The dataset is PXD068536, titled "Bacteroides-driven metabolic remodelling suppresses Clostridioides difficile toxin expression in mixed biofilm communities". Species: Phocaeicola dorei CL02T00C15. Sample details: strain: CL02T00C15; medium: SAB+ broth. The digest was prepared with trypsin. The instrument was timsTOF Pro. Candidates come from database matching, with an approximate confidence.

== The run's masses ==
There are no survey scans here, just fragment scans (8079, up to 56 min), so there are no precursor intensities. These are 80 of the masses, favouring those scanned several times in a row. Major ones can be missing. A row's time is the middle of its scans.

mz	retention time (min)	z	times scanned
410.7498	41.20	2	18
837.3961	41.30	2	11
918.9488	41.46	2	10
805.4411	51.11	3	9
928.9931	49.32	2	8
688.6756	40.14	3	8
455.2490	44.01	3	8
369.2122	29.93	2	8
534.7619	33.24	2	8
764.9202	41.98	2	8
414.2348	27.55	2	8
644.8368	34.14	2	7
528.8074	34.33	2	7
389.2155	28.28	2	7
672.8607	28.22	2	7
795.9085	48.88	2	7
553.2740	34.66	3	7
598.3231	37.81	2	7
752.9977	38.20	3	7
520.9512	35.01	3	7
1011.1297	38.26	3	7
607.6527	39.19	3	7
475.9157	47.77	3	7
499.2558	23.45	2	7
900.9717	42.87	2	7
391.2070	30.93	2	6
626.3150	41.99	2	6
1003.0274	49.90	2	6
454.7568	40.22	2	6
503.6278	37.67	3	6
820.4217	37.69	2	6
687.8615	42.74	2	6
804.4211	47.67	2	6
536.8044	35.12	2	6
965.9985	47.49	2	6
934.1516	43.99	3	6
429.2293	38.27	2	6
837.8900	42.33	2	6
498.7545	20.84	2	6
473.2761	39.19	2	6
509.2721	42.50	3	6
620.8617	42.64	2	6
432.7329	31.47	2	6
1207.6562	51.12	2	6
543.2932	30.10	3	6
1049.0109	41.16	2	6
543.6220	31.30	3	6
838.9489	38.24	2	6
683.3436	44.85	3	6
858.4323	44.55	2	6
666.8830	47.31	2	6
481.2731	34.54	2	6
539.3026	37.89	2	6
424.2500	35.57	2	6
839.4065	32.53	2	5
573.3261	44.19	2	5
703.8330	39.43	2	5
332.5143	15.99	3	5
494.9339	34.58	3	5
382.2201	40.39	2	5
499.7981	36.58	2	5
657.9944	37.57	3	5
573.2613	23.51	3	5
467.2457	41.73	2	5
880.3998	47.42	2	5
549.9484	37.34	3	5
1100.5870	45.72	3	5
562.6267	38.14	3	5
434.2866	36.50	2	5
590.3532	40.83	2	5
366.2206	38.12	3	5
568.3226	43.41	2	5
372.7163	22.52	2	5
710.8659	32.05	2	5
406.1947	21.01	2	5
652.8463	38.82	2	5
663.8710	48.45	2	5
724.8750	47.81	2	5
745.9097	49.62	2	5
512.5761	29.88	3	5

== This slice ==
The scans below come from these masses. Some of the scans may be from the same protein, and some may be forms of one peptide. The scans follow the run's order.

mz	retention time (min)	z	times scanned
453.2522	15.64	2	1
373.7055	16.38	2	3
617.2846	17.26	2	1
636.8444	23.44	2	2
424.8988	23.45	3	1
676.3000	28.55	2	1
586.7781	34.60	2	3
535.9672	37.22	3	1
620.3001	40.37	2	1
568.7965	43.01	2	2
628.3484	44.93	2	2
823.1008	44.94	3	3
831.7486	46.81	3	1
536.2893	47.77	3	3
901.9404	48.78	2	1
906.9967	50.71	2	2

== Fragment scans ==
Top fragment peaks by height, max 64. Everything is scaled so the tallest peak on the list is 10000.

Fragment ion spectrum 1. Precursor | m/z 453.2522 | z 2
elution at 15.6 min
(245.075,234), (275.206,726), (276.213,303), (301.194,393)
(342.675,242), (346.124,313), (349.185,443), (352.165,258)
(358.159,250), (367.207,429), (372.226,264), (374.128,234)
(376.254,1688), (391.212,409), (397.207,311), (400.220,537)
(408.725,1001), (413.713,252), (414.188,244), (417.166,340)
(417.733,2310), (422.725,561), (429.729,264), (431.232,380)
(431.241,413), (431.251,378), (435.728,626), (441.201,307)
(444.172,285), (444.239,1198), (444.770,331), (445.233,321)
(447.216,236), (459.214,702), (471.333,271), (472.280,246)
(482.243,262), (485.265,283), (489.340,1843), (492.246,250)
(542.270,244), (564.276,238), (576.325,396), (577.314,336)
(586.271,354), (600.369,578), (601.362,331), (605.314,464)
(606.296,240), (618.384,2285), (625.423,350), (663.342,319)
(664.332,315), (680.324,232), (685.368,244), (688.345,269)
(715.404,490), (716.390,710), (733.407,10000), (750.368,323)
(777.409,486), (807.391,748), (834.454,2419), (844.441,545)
Best match: ATDELTKK
Confidence: near certain, 99%
Protein: OmpH family outer membrane protein (FSA04_16420, A0A5C6K6X2)
Assignments:
m/z 275.206: y2 +KK
m/z 376.254: y3 +T
m/z 489.340: y4 +L
m/z 618.384: y5 +E
m/z 733.407: y6 +D
m/z 367.207: y6 2+
m/z 834.454: y7 +T
m/z 417.733: y7 2+
m/z 417.166: b4
m/z 471.333: y4-H2O
m/z 600.369: y5-H2O
m/z 601.362: y5-NH3
m/z 715.404: y6-H2O
m/z 716.390: y6-NH3
m/z 408.725: y7-H2O 2+
m/z 444.239: precursor-H2O 2+
m/z 245.075: internal-DE
m/z 346.124: internal-TDE
m/z 358.159: internal-DEL

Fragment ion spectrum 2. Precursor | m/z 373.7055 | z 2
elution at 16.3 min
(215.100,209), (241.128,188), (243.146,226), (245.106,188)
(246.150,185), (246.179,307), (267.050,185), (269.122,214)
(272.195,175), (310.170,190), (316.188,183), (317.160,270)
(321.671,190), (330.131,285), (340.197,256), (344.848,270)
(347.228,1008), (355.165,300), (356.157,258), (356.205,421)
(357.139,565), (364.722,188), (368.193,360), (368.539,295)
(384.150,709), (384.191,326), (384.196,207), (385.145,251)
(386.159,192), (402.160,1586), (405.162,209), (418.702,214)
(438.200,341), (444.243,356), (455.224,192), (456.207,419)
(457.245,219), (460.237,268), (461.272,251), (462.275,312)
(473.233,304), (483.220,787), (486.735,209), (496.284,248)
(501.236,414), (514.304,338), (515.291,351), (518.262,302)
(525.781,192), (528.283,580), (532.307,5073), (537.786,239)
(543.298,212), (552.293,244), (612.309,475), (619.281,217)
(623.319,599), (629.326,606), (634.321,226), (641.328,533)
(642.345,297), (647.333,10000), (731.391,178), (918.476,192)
Best match: VDANTVK
Confidence: near certain, 99%
Protein: Calycin-like domain-containing protein (CE91St7_02860, A0A076IZW6)
Assignments:
m/z 246.179: y2 +VK
m/z 347.228: y3 +T
m/z 461.272: y4 +N
m/z 532.307: y5 +A
m/z 647.333: y6 +D
m/z 215.100: b2 +VD
m/z 501.236: b5 +ANT
m/z 444.243: y4-NH3
m/z 514.304: y5-H2O
m/z 515.291: y5-NH3
m/z 629.326: y6-H2O
m/z 483.220: b5-H2O
m/z 473.233: a5
m/z 402.160: internal-DANT

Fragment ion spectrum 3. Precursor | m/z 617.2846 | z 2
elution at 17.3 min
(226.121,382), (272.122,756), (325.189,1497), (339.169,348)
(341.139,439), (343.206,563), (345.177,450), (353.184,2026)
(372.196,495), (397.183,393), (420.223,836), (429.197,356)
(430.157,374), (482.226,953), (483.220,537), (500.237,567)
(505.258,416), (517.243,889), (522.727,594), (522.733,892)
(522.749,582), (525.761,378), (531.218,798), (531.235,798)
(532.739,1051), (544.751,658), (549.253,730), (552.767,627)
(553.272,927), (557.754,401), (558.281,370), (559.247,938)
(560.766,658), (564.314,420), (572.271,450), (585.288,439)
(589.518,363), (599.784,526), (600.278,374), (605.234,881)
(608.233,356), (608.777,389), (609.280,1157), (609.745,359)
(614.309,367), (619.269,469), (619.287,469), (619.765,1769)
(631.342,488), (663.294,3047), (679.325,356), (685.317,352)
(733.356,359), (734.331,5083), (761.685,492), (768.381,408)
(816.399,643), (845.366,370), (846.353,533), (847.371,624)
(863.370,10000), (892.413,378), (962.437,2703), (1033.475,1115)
Best match: EAAVEANEDGTK
Confidence: near certain, 99%
Protein: Beta-lactamase-inhibitor-like PepSY-like domain-containing protein (CE91St7_05080, A0A076IZB5)
Assignments:
m/z 549.253: y5
m/z 663.294: y6 +N
m/z 734.331: y7 +A
m/z 863.370: y8 +E
m/z 962.437: y9 +V
m/z 1033.475: y10 +A
m/z 517.243: y10 2+
m/z 552.767: y11 2+ +A
m/z 272.122: b3 +EAA
m/z 500.237: b5 +VE
m/z 685.317: b7 +AN
m/z 531.235: y5-H2O
m/z 845.366: y8-H2O
m/z 846.353: y8-NH3
m/z 353.184: b4-H2O
m/z 482.226: b5-H2O
m/z 553.272: b6-H2O
m/z 608.777: precursor-NH3 2+
m/z 430.157: internal-ANED

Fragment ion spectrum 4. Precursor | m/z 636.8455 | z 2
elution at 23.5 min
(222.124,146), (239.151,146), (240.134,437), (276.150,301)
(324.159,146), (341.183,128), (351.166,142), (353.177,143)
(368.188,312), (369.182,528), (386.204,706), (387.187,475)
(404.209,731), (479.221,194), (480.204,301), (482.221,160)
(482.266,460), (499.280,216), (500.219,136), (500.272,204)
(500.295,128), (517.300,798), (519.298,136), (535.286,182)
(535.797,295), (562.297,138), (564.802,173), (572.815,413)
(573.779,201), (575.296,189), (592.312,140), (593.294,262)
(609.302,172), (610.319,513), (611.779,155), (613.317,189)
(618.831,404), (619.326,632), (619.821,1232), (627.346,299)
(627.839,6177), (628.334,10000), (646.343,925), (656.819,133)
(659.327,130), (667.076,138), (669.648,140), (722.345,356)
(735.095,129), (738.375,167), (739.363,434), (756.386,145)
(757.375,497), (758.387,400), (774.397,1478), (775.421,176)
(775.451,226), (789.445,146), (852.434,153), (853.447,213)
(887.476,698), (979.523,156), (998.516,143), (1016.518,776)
Best match: QKELQELQEK
Confidence: near certain, 99%
Protein: OmpH family outer membrane protein (FSA04_16420, A0A5C6K6X2)
Assignments:
m/z 276.150: y2 +EK
m/z 404.209: y3 +Q
m/z 517.300: y4 +L
m/z 646.343: y5 +E
m/z 774.397: y6 +Q
m/z 887.476: y7 +L
m/z 1016.518: y8 +E
m/z 572.815: y9 2+ +K
m/z 386.204: b3 +QKE
m/z 499.280: b4 +L
m/z 627.346: b5 +Q
m/z 756.386: b6 +E
m/z 387.187: y3-NH3
m/z 500.272: y4-NH3
m/z 757.375: y6-NH3
m/z 998.516: y8-H2O
m/z 239.151: b2-H2O
m/z 240.134: b2-NH3
m/z 368.188: b3-H2O
m/z 369.182: b3-NH3
m/z 482.266: b4-NH3
m/z 610.319: b5-NH3
m/z 738.375: b6-H2O
m/z 739.363: b6-NH3
m/z 852.434: b7-NH3
m/z 979.523: b8-H2O
m/z 627.839: precursor-H2O 2+
m/z 628.334: precursor-NH3 2+

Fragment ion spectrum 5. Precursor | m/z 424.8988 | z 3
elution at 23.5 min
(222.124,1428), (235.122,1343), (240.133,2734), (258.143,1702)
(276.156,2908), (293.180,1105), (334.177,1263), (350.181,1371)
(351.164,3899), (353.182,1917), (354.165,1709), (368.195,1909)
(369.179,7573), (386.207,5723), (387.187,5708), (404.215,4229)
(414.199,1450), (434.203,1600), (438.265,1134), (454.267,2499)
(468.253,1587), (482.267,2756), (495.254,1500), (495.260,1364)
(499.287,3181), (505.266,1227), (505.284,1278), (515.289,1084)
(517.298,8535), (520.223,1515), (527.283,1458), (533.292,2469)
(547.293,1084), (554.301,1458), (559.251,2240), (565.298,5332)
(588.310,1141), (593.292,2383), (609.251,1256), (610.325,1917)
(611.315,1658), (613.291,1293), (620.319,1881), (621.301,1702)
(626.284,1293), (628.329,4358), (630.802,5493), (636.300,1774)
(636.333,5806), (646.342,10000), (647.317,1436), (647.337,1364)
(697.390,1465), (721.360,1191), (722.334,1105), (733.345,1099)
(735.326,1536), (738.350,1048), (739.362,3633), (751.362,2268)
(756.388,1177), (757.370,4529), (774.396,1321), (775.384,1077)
Same neutral mass as scan 4, at another charge and at about the same time. Recurring here: that scan's b3, b4, b6, y2, y3, y4, y5 and y6.
Best match: QKELQELQEK
Confidence: near certain, 99%
Protein: OmpH family outer membrane protein (FSA04_16420, A0A5C6K6X2)
Assignments:
m/z 276.156: y2 +EK
m/z 404.215: y3 +Q
m/z 517.298: y4 +L
m/z 646.342: y5 +E
m/z 774.396: y6 +Q
m/z 386.207: b3 +QKE
m/z 499.287: b4 +L
m/z 756.388: b6 +QE
m/z 258.143: y2-H2O
m/z 387.187: y3-NH3
m/z 628.329: y5-H2O
m/z 757.370: y6-NH3
m/z 240.133: b2-NH3
m/z 368.195: b3-H2O
m/z 369.179: b3-NH3
m/z 610.325: b5-NH3
m/z 739.362: b6-NH3

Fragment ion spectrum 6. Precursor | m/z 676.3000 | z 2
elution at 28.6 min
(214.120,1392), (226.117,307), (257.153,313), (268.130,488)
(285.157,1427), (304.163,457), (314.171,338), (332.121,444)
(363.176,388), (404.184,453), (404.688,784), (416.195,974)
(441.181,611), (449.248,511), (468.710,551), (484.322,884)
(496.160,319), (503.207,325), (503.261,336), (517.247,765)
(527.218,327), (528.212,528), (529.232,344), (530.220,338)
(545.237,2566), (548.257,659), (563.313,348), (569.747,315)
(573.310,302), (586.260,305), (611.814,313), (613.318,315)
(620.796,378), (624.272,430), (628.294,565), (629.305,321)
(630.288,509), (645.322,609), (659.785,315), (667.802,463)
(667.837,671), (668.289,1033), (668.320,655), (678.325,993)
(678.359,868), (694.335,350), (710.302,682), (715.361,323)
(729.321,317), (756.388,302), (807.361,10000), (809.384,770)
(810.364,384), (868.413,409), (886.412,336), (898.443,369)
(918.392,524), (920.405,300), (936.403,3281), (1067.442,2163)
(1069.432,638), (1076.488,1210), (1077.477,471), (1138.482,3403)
Best match: NVAMEPYQDER
Confidence: near certain, 99%
Protein: Peptidase S41 (DWW04_19670, A0A076IJ99)
Assignments:
m/z 304.163: y2 +ER
m/z 710.302: y5 +YQD
m/z 807.361: y6 +P
m/z 404.184: y6 2+
m/z 936.403: y7 +E
m/z 468.710: y7 2+
m/z 1067.442: y8 +M
m/z 1138.482: y9 +A
m/z 569.747: y9 2+
m/z 214.120: b2 +NV
m/z 285.157: b3 +A
m/z 416.195: b4 +M
m/z 545.237: b5 +E
m/z 529.232: y4-H2O
m/z 530.220: y4-NH3
m/z 918.392: y7-H2O
m/z 268.130: b3-NH3
m/z 528.212: b5-NH3
m/z 624.272: b6-H2O

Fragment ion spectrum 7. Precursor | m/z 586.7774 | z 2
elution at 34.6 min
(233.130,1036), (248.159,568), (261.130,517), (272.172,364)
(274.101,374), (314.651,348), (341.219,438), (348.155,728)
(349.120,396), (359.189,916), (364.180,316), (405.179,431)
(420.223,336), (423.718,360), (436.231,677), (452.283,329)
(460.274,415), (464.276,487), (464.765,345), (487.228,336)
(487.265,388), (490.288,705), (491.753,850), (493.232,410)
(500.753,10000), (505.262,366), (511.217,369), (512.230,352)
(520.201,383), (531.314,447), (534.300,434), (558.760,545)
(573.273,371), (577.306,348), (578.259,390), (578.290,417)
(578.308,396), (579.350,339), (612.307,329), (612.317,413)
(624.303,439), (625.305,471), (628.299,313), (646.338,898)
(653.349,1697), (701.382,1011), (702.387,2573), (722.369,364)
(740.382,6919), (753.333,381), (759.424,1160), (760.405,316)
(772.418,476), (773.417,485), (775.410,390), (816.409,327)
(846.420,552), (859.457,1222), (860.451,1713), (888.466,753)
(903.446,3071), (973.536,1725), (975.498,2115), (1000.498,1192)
Best match: GDPYSYIETK
Confidence: near certain, 99%
Protein: Peptidase S41 (DWW04_19670, A0A076IJ99)
Assignments:
m/z 248.159: y2 +TK
m/z 490.288: y4 +IE
m/z 653.349: y5 +Y
m/z 740.382: y6 +S
m/z 903.446: y7 +Y
m/z 1000.498: y8 +P
m/z 500.753: y8 2+
m/z 520.201: b5
m/z 359.189: y3-H2O
m/z 722.369: y6-H2O
m/z 491.753: y8-H2O 2+
m/z 578.259: precursor-NH3 2+
m/z 348.155: internal-PYS
m/z 493.232: internal-SYIE
m/z 511.217: internal-PYSY
m/z 624.303: internal-PYSYI

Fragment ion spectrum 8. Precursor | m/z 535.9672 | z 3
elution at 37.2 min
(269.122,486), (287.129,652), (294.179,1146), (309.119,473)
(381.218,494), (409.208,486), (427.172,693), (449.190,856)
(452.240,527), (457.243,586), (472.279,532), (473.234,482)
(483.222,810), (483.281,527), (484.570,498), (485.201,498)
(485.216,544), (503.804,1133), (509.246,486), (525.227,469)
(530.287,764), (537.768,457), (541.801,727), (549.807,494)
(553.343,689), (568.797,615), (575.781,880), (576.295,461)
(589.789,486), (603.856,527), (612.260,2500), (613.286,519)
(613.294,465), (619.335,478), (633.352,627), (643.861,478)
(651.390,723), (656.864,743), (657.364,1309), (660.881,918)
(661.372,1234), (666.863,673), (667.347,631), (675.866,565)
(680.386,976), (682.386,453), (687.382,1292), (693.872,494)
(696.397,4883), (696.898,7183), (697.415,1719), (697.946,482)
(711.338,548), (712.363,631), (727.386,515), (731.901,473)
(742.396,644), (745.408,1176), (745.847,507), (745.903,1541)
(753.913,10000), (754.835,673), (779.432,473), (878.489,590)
Best match: VDANTVKVELKDFK
Confidence: near certain, 99%
Protein: Calycin-like domain-containing protein (CE91St7_02860, A0A076IZW6)
Assignments:
m/z 294.179: y2 +FK
m/z 409.208: y3 +D
m/z 779.432: y6 +ELK
m/z 878.489: y7 +V
m/z 503.804: y8 2+ +K
m/z 553.343: y9 2+ +V
m/z 603.856: y10 2+ +T
m/z 660.881: y11 2+ +N
m/z 696.397: y12 2+ +A
m/z 753.913: y13 2+ +D
m/z 656.864: b12 2+
m/z 633.352: y5-NH3
m/z 381.218: y6-H2O 2+
m/z 687.382: y12-H2O 2+
m/z 745.408: y13-NH3 2+
m/z 483.222: b5-H2O
m/z 530.287: precursor-NH3 3+
m/z 696.898: y12 2+ 13C
m/z 745.903: y13-NH3 2+ 13C

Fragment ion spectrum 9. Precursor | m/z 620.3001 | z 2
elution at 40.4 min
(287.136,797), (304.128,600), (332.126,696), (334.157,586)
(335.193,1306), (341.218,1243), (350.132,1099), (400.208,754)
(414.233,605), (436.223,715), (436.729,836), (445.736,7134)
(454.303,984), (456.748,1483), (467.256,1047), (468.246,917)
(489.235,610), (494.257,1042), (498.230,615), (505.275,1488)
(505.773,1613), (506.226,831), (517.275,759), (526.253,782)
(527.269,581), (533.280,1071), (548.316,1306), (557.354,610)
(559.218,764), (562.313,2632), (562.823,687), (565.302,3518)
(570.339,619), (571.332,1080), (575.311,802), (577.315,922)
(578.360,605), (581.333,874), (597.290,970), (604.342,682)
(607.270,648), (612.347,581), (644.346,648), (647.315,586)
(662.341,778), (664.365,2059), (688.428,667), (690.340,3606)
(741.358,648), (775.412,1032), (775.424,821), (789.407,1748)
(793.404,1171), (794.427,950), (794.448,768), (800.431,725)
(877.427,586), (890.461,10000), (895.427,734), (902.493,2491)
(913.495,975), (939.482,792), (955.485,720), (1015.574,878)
Best match: EGYPEVAEAFK
Confidence: near certain, 99%
Protein: NADH peroxidase (CE91St7_26630, A0A076J1V6)
Assignments:
m/z 494.257: y4
m/z 565.302: y5 +A
m/z 664.365: y6 +V
m/z 793.404: y7 +E
m/z 890.461: y8 +P
m/z 445.736: y8 2+
m/z 527.269: y9 2+ +Y
m/z 350.132: b3 +EGY
m/z 775.412: y7-H2O
m/z 436.729: y8-H2O 2+
m/z 332.126: b3-H2O
m/z 489.235: internal-YPEV
m/z 526.253: internal-PEVAE
m/z 597.290: internal-PEVAEA

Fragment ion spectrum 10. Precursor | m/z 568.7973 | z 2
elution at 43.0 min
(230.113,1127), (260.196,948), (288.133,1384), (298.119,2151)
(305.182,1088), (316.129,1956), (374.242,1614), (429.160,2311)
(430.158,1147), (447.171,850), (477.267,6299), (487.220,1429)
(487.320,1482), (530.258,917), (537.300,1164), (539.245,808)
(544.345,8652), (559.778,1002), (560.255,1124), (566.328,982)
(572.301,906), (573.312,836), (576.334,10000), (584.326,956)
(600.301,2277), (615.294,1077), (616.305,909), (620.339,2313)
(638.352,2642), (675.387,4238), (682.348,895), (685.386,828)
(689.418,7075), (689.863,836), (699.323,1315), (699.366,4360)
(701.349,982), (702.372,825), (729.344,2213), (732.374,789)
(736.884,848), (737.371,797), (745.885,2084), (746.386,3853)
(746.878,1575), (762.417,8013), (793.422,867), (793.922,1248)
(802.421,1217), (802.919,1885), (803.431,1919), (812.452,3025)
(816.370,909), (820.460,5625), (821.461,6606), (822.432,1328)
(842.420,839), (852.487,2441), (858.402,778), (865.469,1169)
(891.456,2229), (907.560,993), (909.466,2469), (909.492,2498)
Best match: EWMLVTAGTK picked at isotope +1
Confidence: very likely, 85%
Competing matches: other - long shot, 15%
Protein: Flavin reductase family protein (GKD17_23160, A0A858XU52)
Assignments:
m/z 305.182: y3 +GTK
m/z 477.267: y5 +TA
m/z 576.334: y6 +V
m/z 689.418: y7 +L
m/z 820.460: y8 +M
m/z 316.129: b2 +EW
m/z 447.171: b3 +M
m/z 560.255: b4 +L
m/z 803.431: y8-NH3
m/z 298.119: b2-H2O
m/z 429.160: b3-H2O
m/z 288.133: a2
m/z 559.778: precursor-NH3 2+
m/z 230.113: internal-TAG
m/z 821.461: y8 13C

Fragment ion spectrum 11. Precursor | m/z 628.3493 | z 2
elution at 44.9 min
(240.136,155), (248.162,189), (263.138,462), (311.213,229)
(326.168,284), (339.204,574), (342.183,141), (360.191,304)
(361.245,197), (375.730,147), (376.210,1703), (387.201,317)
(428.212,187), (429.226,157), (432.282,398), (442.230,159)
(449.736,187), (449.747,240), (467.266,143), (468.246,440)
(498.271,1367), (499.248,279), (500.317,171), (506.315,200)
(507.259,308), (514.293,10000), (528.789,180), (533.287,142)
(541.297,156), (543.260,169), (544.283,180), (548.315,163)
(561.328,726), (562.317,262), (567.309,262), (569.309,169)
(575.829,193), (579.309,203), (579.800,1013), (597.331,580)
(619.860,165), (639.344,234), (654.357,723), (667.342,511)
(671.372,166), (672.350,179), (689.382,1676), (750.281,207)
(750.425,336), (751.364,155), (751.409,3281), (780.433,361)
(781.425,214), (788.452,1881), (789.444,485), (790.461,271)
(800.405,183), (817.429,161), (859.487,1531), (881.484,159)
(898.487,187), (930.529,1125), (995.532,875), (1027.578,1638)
Best match: DLPAAVQEAITK
Confidence: near certain, 99%
Protein: Beta-lactamase-inhibitor-like PepSY-like domain-containing protein (CE91St7_05080, A0A076IZB5)
Assignments:
m/z 248.162: y2 +TK
m/z 361.245: y3 +I
m/z 432.282: y4 +A
m/z 561.328: y5 +E
m/z 689.382: y6 +Q
m/z 788.452: y7 +V
m/z 859.487: y8 +A
m/z 930.529: y9 +A
m/z 1027.578: y10 +P
m/z 514.293: y10 2+
m/z 326.168: b3 +DLP
m/z 468.246: b5 +AA
m/z 567.309: b6 +V
m/z 671.372: y6-H2O
m/z 672.350: y6-NH3
m/z 562.317: y11-NH3 2+
m/z 240.136: internal-PAA
m/z 339.204: internal-PAAV
m/z 428.212: internal-AVQE
m/z 442.230: internal-QEAI

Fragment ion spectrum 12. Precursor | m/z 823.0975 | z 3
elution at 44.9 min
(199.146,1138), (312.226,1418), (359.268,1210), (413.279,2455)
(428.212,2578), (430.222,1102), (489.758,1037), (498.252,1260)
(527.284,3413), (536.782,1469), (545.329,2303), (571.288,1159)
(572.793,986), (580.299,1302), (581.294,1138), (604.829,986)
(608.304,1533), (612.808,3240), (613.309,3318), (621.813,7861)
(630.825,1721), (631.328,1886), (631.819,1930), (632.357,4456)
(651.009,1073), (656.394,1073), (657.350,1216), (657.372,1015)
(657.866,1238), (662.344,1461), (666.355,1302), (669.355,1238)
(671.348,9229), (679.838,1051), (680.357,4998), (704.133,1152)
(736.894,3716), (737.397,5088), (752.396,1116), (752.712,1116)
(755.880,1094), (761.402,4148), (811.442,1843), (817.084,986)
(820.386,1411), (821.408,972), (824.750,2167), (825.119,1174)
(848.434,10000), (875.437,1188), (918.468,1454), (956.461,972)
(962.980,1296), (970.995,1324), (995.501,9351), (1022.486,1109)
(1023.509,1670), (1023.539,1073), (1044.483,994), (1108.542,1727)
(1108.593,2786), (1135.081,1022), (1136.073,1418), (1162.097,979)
Best match: VVLTDKEGTESTVLFSESGEVLK
Confidence: near certain, 99%
Protein: Beta-lactamase-inhibitor-like PepSY-like domain-containing protein (CE91St7_05080, A0A076IZB5)
Assignments:
m/z 359.268: y3 +VLK
m/z 545.329: y5 +GE
m/z 632.357: y6 +S
m/z 761.402: y7 +E
m/z 848.434: y8 +S
m/z 995.501: y9 +F
m/z 498.252: y9 2+
m/z 1108.593: y10 +L
m/z 1135.081: y21 2+
m/z 199.146: b2 +VV
m/z 312.226: b3 +L
m/z 413.279: b4 +T
m/z 656.394: b6 +DK
m/z 536.782: b10 2+
m/z 580.299: b11 2+ +S
m/z 630.825: b12 2+ +T
m/z 680.357: b13 2+ +V
m/z 736.894: b14 2+ +L
m/z 918.468: b17 2+ +FSE
m/z 571.288: b11-H2O 2+
m/z 621.813: b12-H2O 2+
m/z 671.348: b13-H2O 2+
m/z 817.084: precursor-H2O 3+
m/z 631.328: b12 2+ 13C
m/z 737.397: b14 2+ 13C

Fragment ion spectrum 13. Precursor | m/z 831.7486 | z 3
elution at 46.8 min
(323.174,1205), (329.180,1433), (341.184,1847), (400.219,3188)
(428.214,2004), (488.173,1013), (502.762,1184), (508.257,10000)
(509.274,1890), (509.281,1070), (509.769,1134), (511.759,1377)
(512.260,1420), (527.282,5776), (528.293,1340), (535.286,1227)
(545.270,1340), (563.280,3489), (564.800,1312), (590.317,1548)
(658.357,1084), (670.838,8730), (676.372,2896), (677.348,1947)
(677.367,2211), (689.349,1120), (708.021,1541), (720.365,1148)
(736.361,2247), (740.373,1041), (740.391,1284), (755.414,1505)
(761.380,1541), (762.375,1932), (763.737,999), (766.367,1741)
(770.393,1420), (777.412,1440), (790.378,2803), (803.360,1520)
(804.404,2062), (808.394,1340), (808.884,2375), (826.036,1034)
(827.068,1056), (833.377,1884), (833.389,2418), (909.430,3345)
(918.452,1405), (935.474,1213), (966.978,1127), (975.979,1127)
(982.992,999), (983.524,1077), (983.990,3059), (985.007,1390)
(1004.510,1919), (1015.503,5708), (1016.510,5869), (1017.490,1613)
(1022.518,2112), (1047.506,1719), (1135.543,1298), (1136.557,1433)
Best match: NTIAYITTGSMPDLPQAEEQVSK
Confidence: near certain, 99%
Protein: Peptidase S41 (DWW04_19670, A0A076IJ99)
Assignments:
m/z 590.317: y5
m/z 790.378: y7 +AE
m/z 918.452: y8 +Q
m/z 1015.503: y9 +P
m/z 508.257: y9 2+
m/z 564.800: y10 2+ +L
m/z 670.838: y12 2+ +PD
m/z 736.361: y13 2+ +M
m/z 808.394: y15 2+ +GS
m/z 909.430: y17 2+ +TT
m/z 1047.506: y19 2+ +YI
m/z 329.180: b3 +NTI
m/z 400.219: b4 +A
m/z 563.280: b5 +Y
m/z 676.372: b6 +I
m/z 777.412: b7 +T
m/z 935.474: b9 +TG
m/z 1022.518: b10 +S
m/z 545.270: b5-H2O
m/z 658.357: b6-H2O
m/z 1004.510: b10-H2O
m/z 1135.543: b11-H2O
m/z 535.286: a5
m/z 1016.510: y9 13C

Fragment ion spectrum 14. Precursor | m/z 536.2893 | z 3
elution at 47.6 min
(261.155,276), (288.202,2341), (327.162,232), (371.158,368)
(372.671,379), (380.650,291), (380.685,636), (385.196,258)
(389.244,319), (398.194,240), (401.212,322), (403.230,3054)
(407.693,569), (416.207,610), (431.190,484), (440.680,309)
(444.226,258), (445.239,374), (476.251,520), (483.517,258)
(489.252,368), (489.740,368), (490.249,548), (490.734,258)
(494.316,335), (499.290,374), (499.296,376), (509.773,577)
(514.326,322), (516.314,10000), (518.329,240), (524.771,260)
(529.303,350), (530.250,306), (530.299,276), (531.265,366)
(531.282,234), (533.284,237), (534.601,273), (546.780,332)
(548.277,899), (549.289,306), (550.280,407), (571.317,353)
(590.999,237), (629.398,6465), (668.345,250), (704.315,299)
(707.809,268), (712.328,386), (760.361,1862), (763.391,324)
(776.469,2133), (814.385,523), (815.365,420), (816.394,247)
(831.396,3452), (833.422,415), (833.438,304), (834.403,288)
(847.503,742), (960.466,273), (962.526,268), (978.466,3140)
Best match: FKGQSPDAFILDLR
Confidence: near certain, 99%
Protein: Peptidase S41 (DWW04_19670, A0A076IJ99)
Assignments:
m/z 288.202: y2 +LR
m/z 403.230: y3 +D
m/z 516.314: y4 +L
m/z 629.398: y5 +I
m/z 776.469: y6 +F
m/z 847.503: y7 +A
m/z 962.526: y8 +D
m/z 530.299: y9 2+ +P
m/z 548.277: b5
m/z 760.361: b7 +PD
m/z 380.685: b7 2+
m/z 831.396: b8 +A
m/z 416.207: b8 2+
m/z 978.466: b9 +F
m/z 489.740: b9 2+
m/z 499.290: y4-NH3
m/z 444.226: b4-NH3
m/z 531.265: b5-NH3
m/z 814.385: b8-NH3
m/z 407.693: b8-NH3 2+
m/z 960.466: b9-H2O
m/z 371.158: internal-SPDA
m/z 401.212: internal-KGQS
m/z 431.190: internal-PDAF

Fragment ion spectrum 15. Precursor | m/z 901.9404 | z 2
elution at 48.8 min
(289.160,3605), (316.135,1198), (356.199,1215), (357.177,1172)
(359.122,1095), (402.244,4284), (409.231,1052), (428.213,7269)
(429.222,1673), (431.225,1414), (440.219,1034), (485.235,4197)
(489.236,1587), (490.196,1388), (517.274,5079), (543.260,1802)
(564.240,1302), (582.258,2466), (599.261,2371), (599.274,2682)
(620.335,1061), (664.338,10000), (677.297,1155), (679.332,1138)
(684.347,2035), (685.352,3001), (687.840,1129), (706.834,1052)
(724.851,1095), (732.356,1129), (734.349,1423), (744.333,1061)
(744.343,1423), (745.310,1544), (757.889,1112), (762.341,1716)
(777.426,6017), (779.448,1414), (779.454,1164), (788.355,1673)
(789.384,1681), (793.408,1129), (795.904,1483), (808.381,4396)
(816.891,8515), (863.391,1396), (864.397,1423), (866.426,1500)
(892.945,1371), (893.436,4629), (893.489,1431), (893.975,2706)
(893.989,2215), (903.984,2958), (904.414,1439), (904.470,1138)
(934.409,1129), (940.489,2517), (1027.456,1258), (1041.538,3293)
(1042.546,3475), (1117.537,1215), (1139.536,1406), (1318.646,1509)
Best match: AVGQEGGYTYIFDLNR
Confidence: near certain, 99%
Protein: OmpH family outer membrane protein (FSA04_16420, A0A5C6K6X2)
Assignments:
m/z 289.160: y2 +NR
m/z 402.244: y3 +L
m/z 517.274: y4 +D
m/z 664.338: y5 +F
m/z 777.426: y6 +I
m/z 940.489: y7 +Y
m/z 1041.538: y8 +T
m/z 1318.646: y11 +GGY
m/z 816.891: y14 2+ +GQE
m/z 866.426: y15 2+ +V
m/z 485.235: b5
m/z 599.274: b7 +GG
m/z 762.341: b8 +Y
m/z 863.391: b9 +T
m/z 1139.536: b11 +YI
m/z 808.381: y14-NH3 2+
m/z 582.258: b7-NH3
m/z 744.333: b8-H2O
m/z 745.310: b8-NH3
m/z 734.349: a8
m/z 892.945: precursor-H2O 2+
m/z 893.436: precursor-NH3 2+
m/z 864.397: b9 13C
m/z 1042.546: y8 13C

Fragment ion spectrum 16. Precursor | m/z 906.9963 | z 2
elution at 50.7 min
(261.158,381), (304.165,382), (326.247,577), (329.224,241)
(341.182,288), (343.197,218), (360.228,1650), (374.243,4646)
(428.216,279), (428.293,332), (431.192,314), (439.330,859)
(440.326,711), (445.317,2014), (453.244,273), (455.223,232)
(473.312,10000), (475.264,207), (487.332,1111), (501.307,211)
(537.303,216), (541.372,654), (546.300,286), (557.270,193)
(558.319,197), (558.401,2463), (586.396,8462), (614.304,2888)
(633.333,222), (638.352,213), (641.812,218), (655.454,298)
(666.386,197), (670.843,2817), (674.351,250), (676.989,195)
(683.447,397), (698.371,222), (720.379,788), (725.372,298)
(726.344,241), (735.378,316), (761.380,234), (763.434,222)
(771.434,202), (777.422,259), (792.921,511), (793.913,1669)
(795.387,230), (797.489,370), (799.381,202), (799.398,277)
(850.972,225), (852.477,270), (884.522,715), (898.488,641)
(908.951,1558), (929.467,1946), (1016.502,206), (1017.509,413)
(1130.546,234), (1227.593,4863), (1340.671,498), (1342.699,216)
Best match: ILFVLPNSPASEAGLER
Confidence: near certain, 99%
Protein: Peptidase S41 (DWW04_19670, A0A076IJ99)
Assignments:
m/z 304.165: y2 +ER
m/z 674.351: y6
m/z 761.380: y7 +S
m/z 929.467: y9 +PA
m/z 1016.502: y10 +S
m/z 1130.546: y11 +N
m/z 1227.593: y12 +P
m/z 614.304: y12 2+
m/z 1340.671: y13 +L
m/z 670.843: y13 2+
m/z 720.379: y14 2+ +V
m/z 793.913: y15 2+ +F
m/z 374.243: b3 +ILF
m/z 473.312: b4 +V
m/z 586.396: b5 +L
m/z 683.447: b6 +P
m/z 797.489: b7 +N
m/z 884.522: b8 +S
m/z 445.317: a4
m/z 558.401: a5
m/z 655.454: a6
m/z 898.488: precursor-NH3 2+
m/z 261.158: internal-LF
m/z 360.228: internal-LFV

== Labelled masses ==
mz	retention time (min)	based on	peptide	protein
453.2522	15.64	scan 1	ATDELTKK	OmpH family outer membrane protein (A0A5C6K6X2)
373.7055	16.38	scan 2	VDANTVK	Calycin-like domain-containing protein (A0A076IZW6)
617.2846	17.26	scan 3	EAAVEANEDGTK	Beta-lactamase-inhibitor-like PepSY-like domain-containing protein (A0A076IZB5)
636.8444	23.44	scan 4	QKELQELQEK	OmpH family outer membrane protein (A0A5C6K6X2)
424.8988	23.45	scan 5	QKELQELQEK	OmpH family outer membrane protein (A0A5C6K6X2)
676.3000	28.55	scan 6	NVAMEPYQDER	Peptidase S41 (A0A076IJ99)
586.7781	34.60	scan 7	GDPYSYIETK	Peptidase S41 (A0A076IJ99)
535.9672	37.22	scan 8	VDANTVKVELKDFK	Calycin-like domain-containing protein (A0A076IZW6)
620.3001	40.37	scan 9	EGYPEVAEAFK	NADH peroxidase (A0A076J1V6)
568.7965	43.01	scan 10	EWMLVTAGTK picked at isotope +1	Flavin reductase family protein (A0A858XU52)
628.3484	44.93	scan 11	DLPAAVQEAITK	Beta-lactamase-inhibitor-like PepSY-like domain-containing protein (A0A076IZB5)
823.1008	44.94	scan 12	VVLTDKEGTESTVLFSESGEVLK	Beta-lactamase-inhibitor-like PepSY-like domain-containing protein (A0A076IZB5)
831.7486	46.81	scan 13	NTIAYITTGSMPDLPQAEEQVSK	Peptidase S41 (A0A076IJ99)
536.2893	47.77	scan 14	FKGQSPDAFILDLR	Peptidase S41 (A0A076IJ99)
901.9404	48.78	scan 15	AVGQEGGYTYIFDLNR	OmpH family outer membrane protein (A0A5C6K6X2)
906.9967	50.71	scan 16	ILFVLPNSPASEAGLER	Peptidase S41 (A0A076IJ99)

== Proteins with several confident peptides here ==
- Scans 1, 4, 5 and 15: 3 peptides of OmpH family outer membrane protein (FSA04_16420, A0A5C6K6X2). These scans cover residues 58-65, 85-94 and 127-142 of its 167 residues.
- Scans 2 and 8: 2 peptides of Calycin-like domain-containing protein (CE91St7_02860, A0A076IZW6). These scans cover residues 62-75 of its 153 residues.
- Scans 3, 11 and 12: 3 peptides of Beta-lactamase-inhibitor-like PepSY-like domain-containing protein (CE91St7_05080, A0A076IZB5). These scans cover residues 44-55, 64-75 and 79-101 of its 101 residues.
- Scans 6, 7, 13, 14 and 16: 5 peptides of Peptidase S41 (DWW04_19670, A0A076IJ99). These scans cover residues 81-90, 127-143, 250-263, 361-371 and 424-446 of its 465 residues.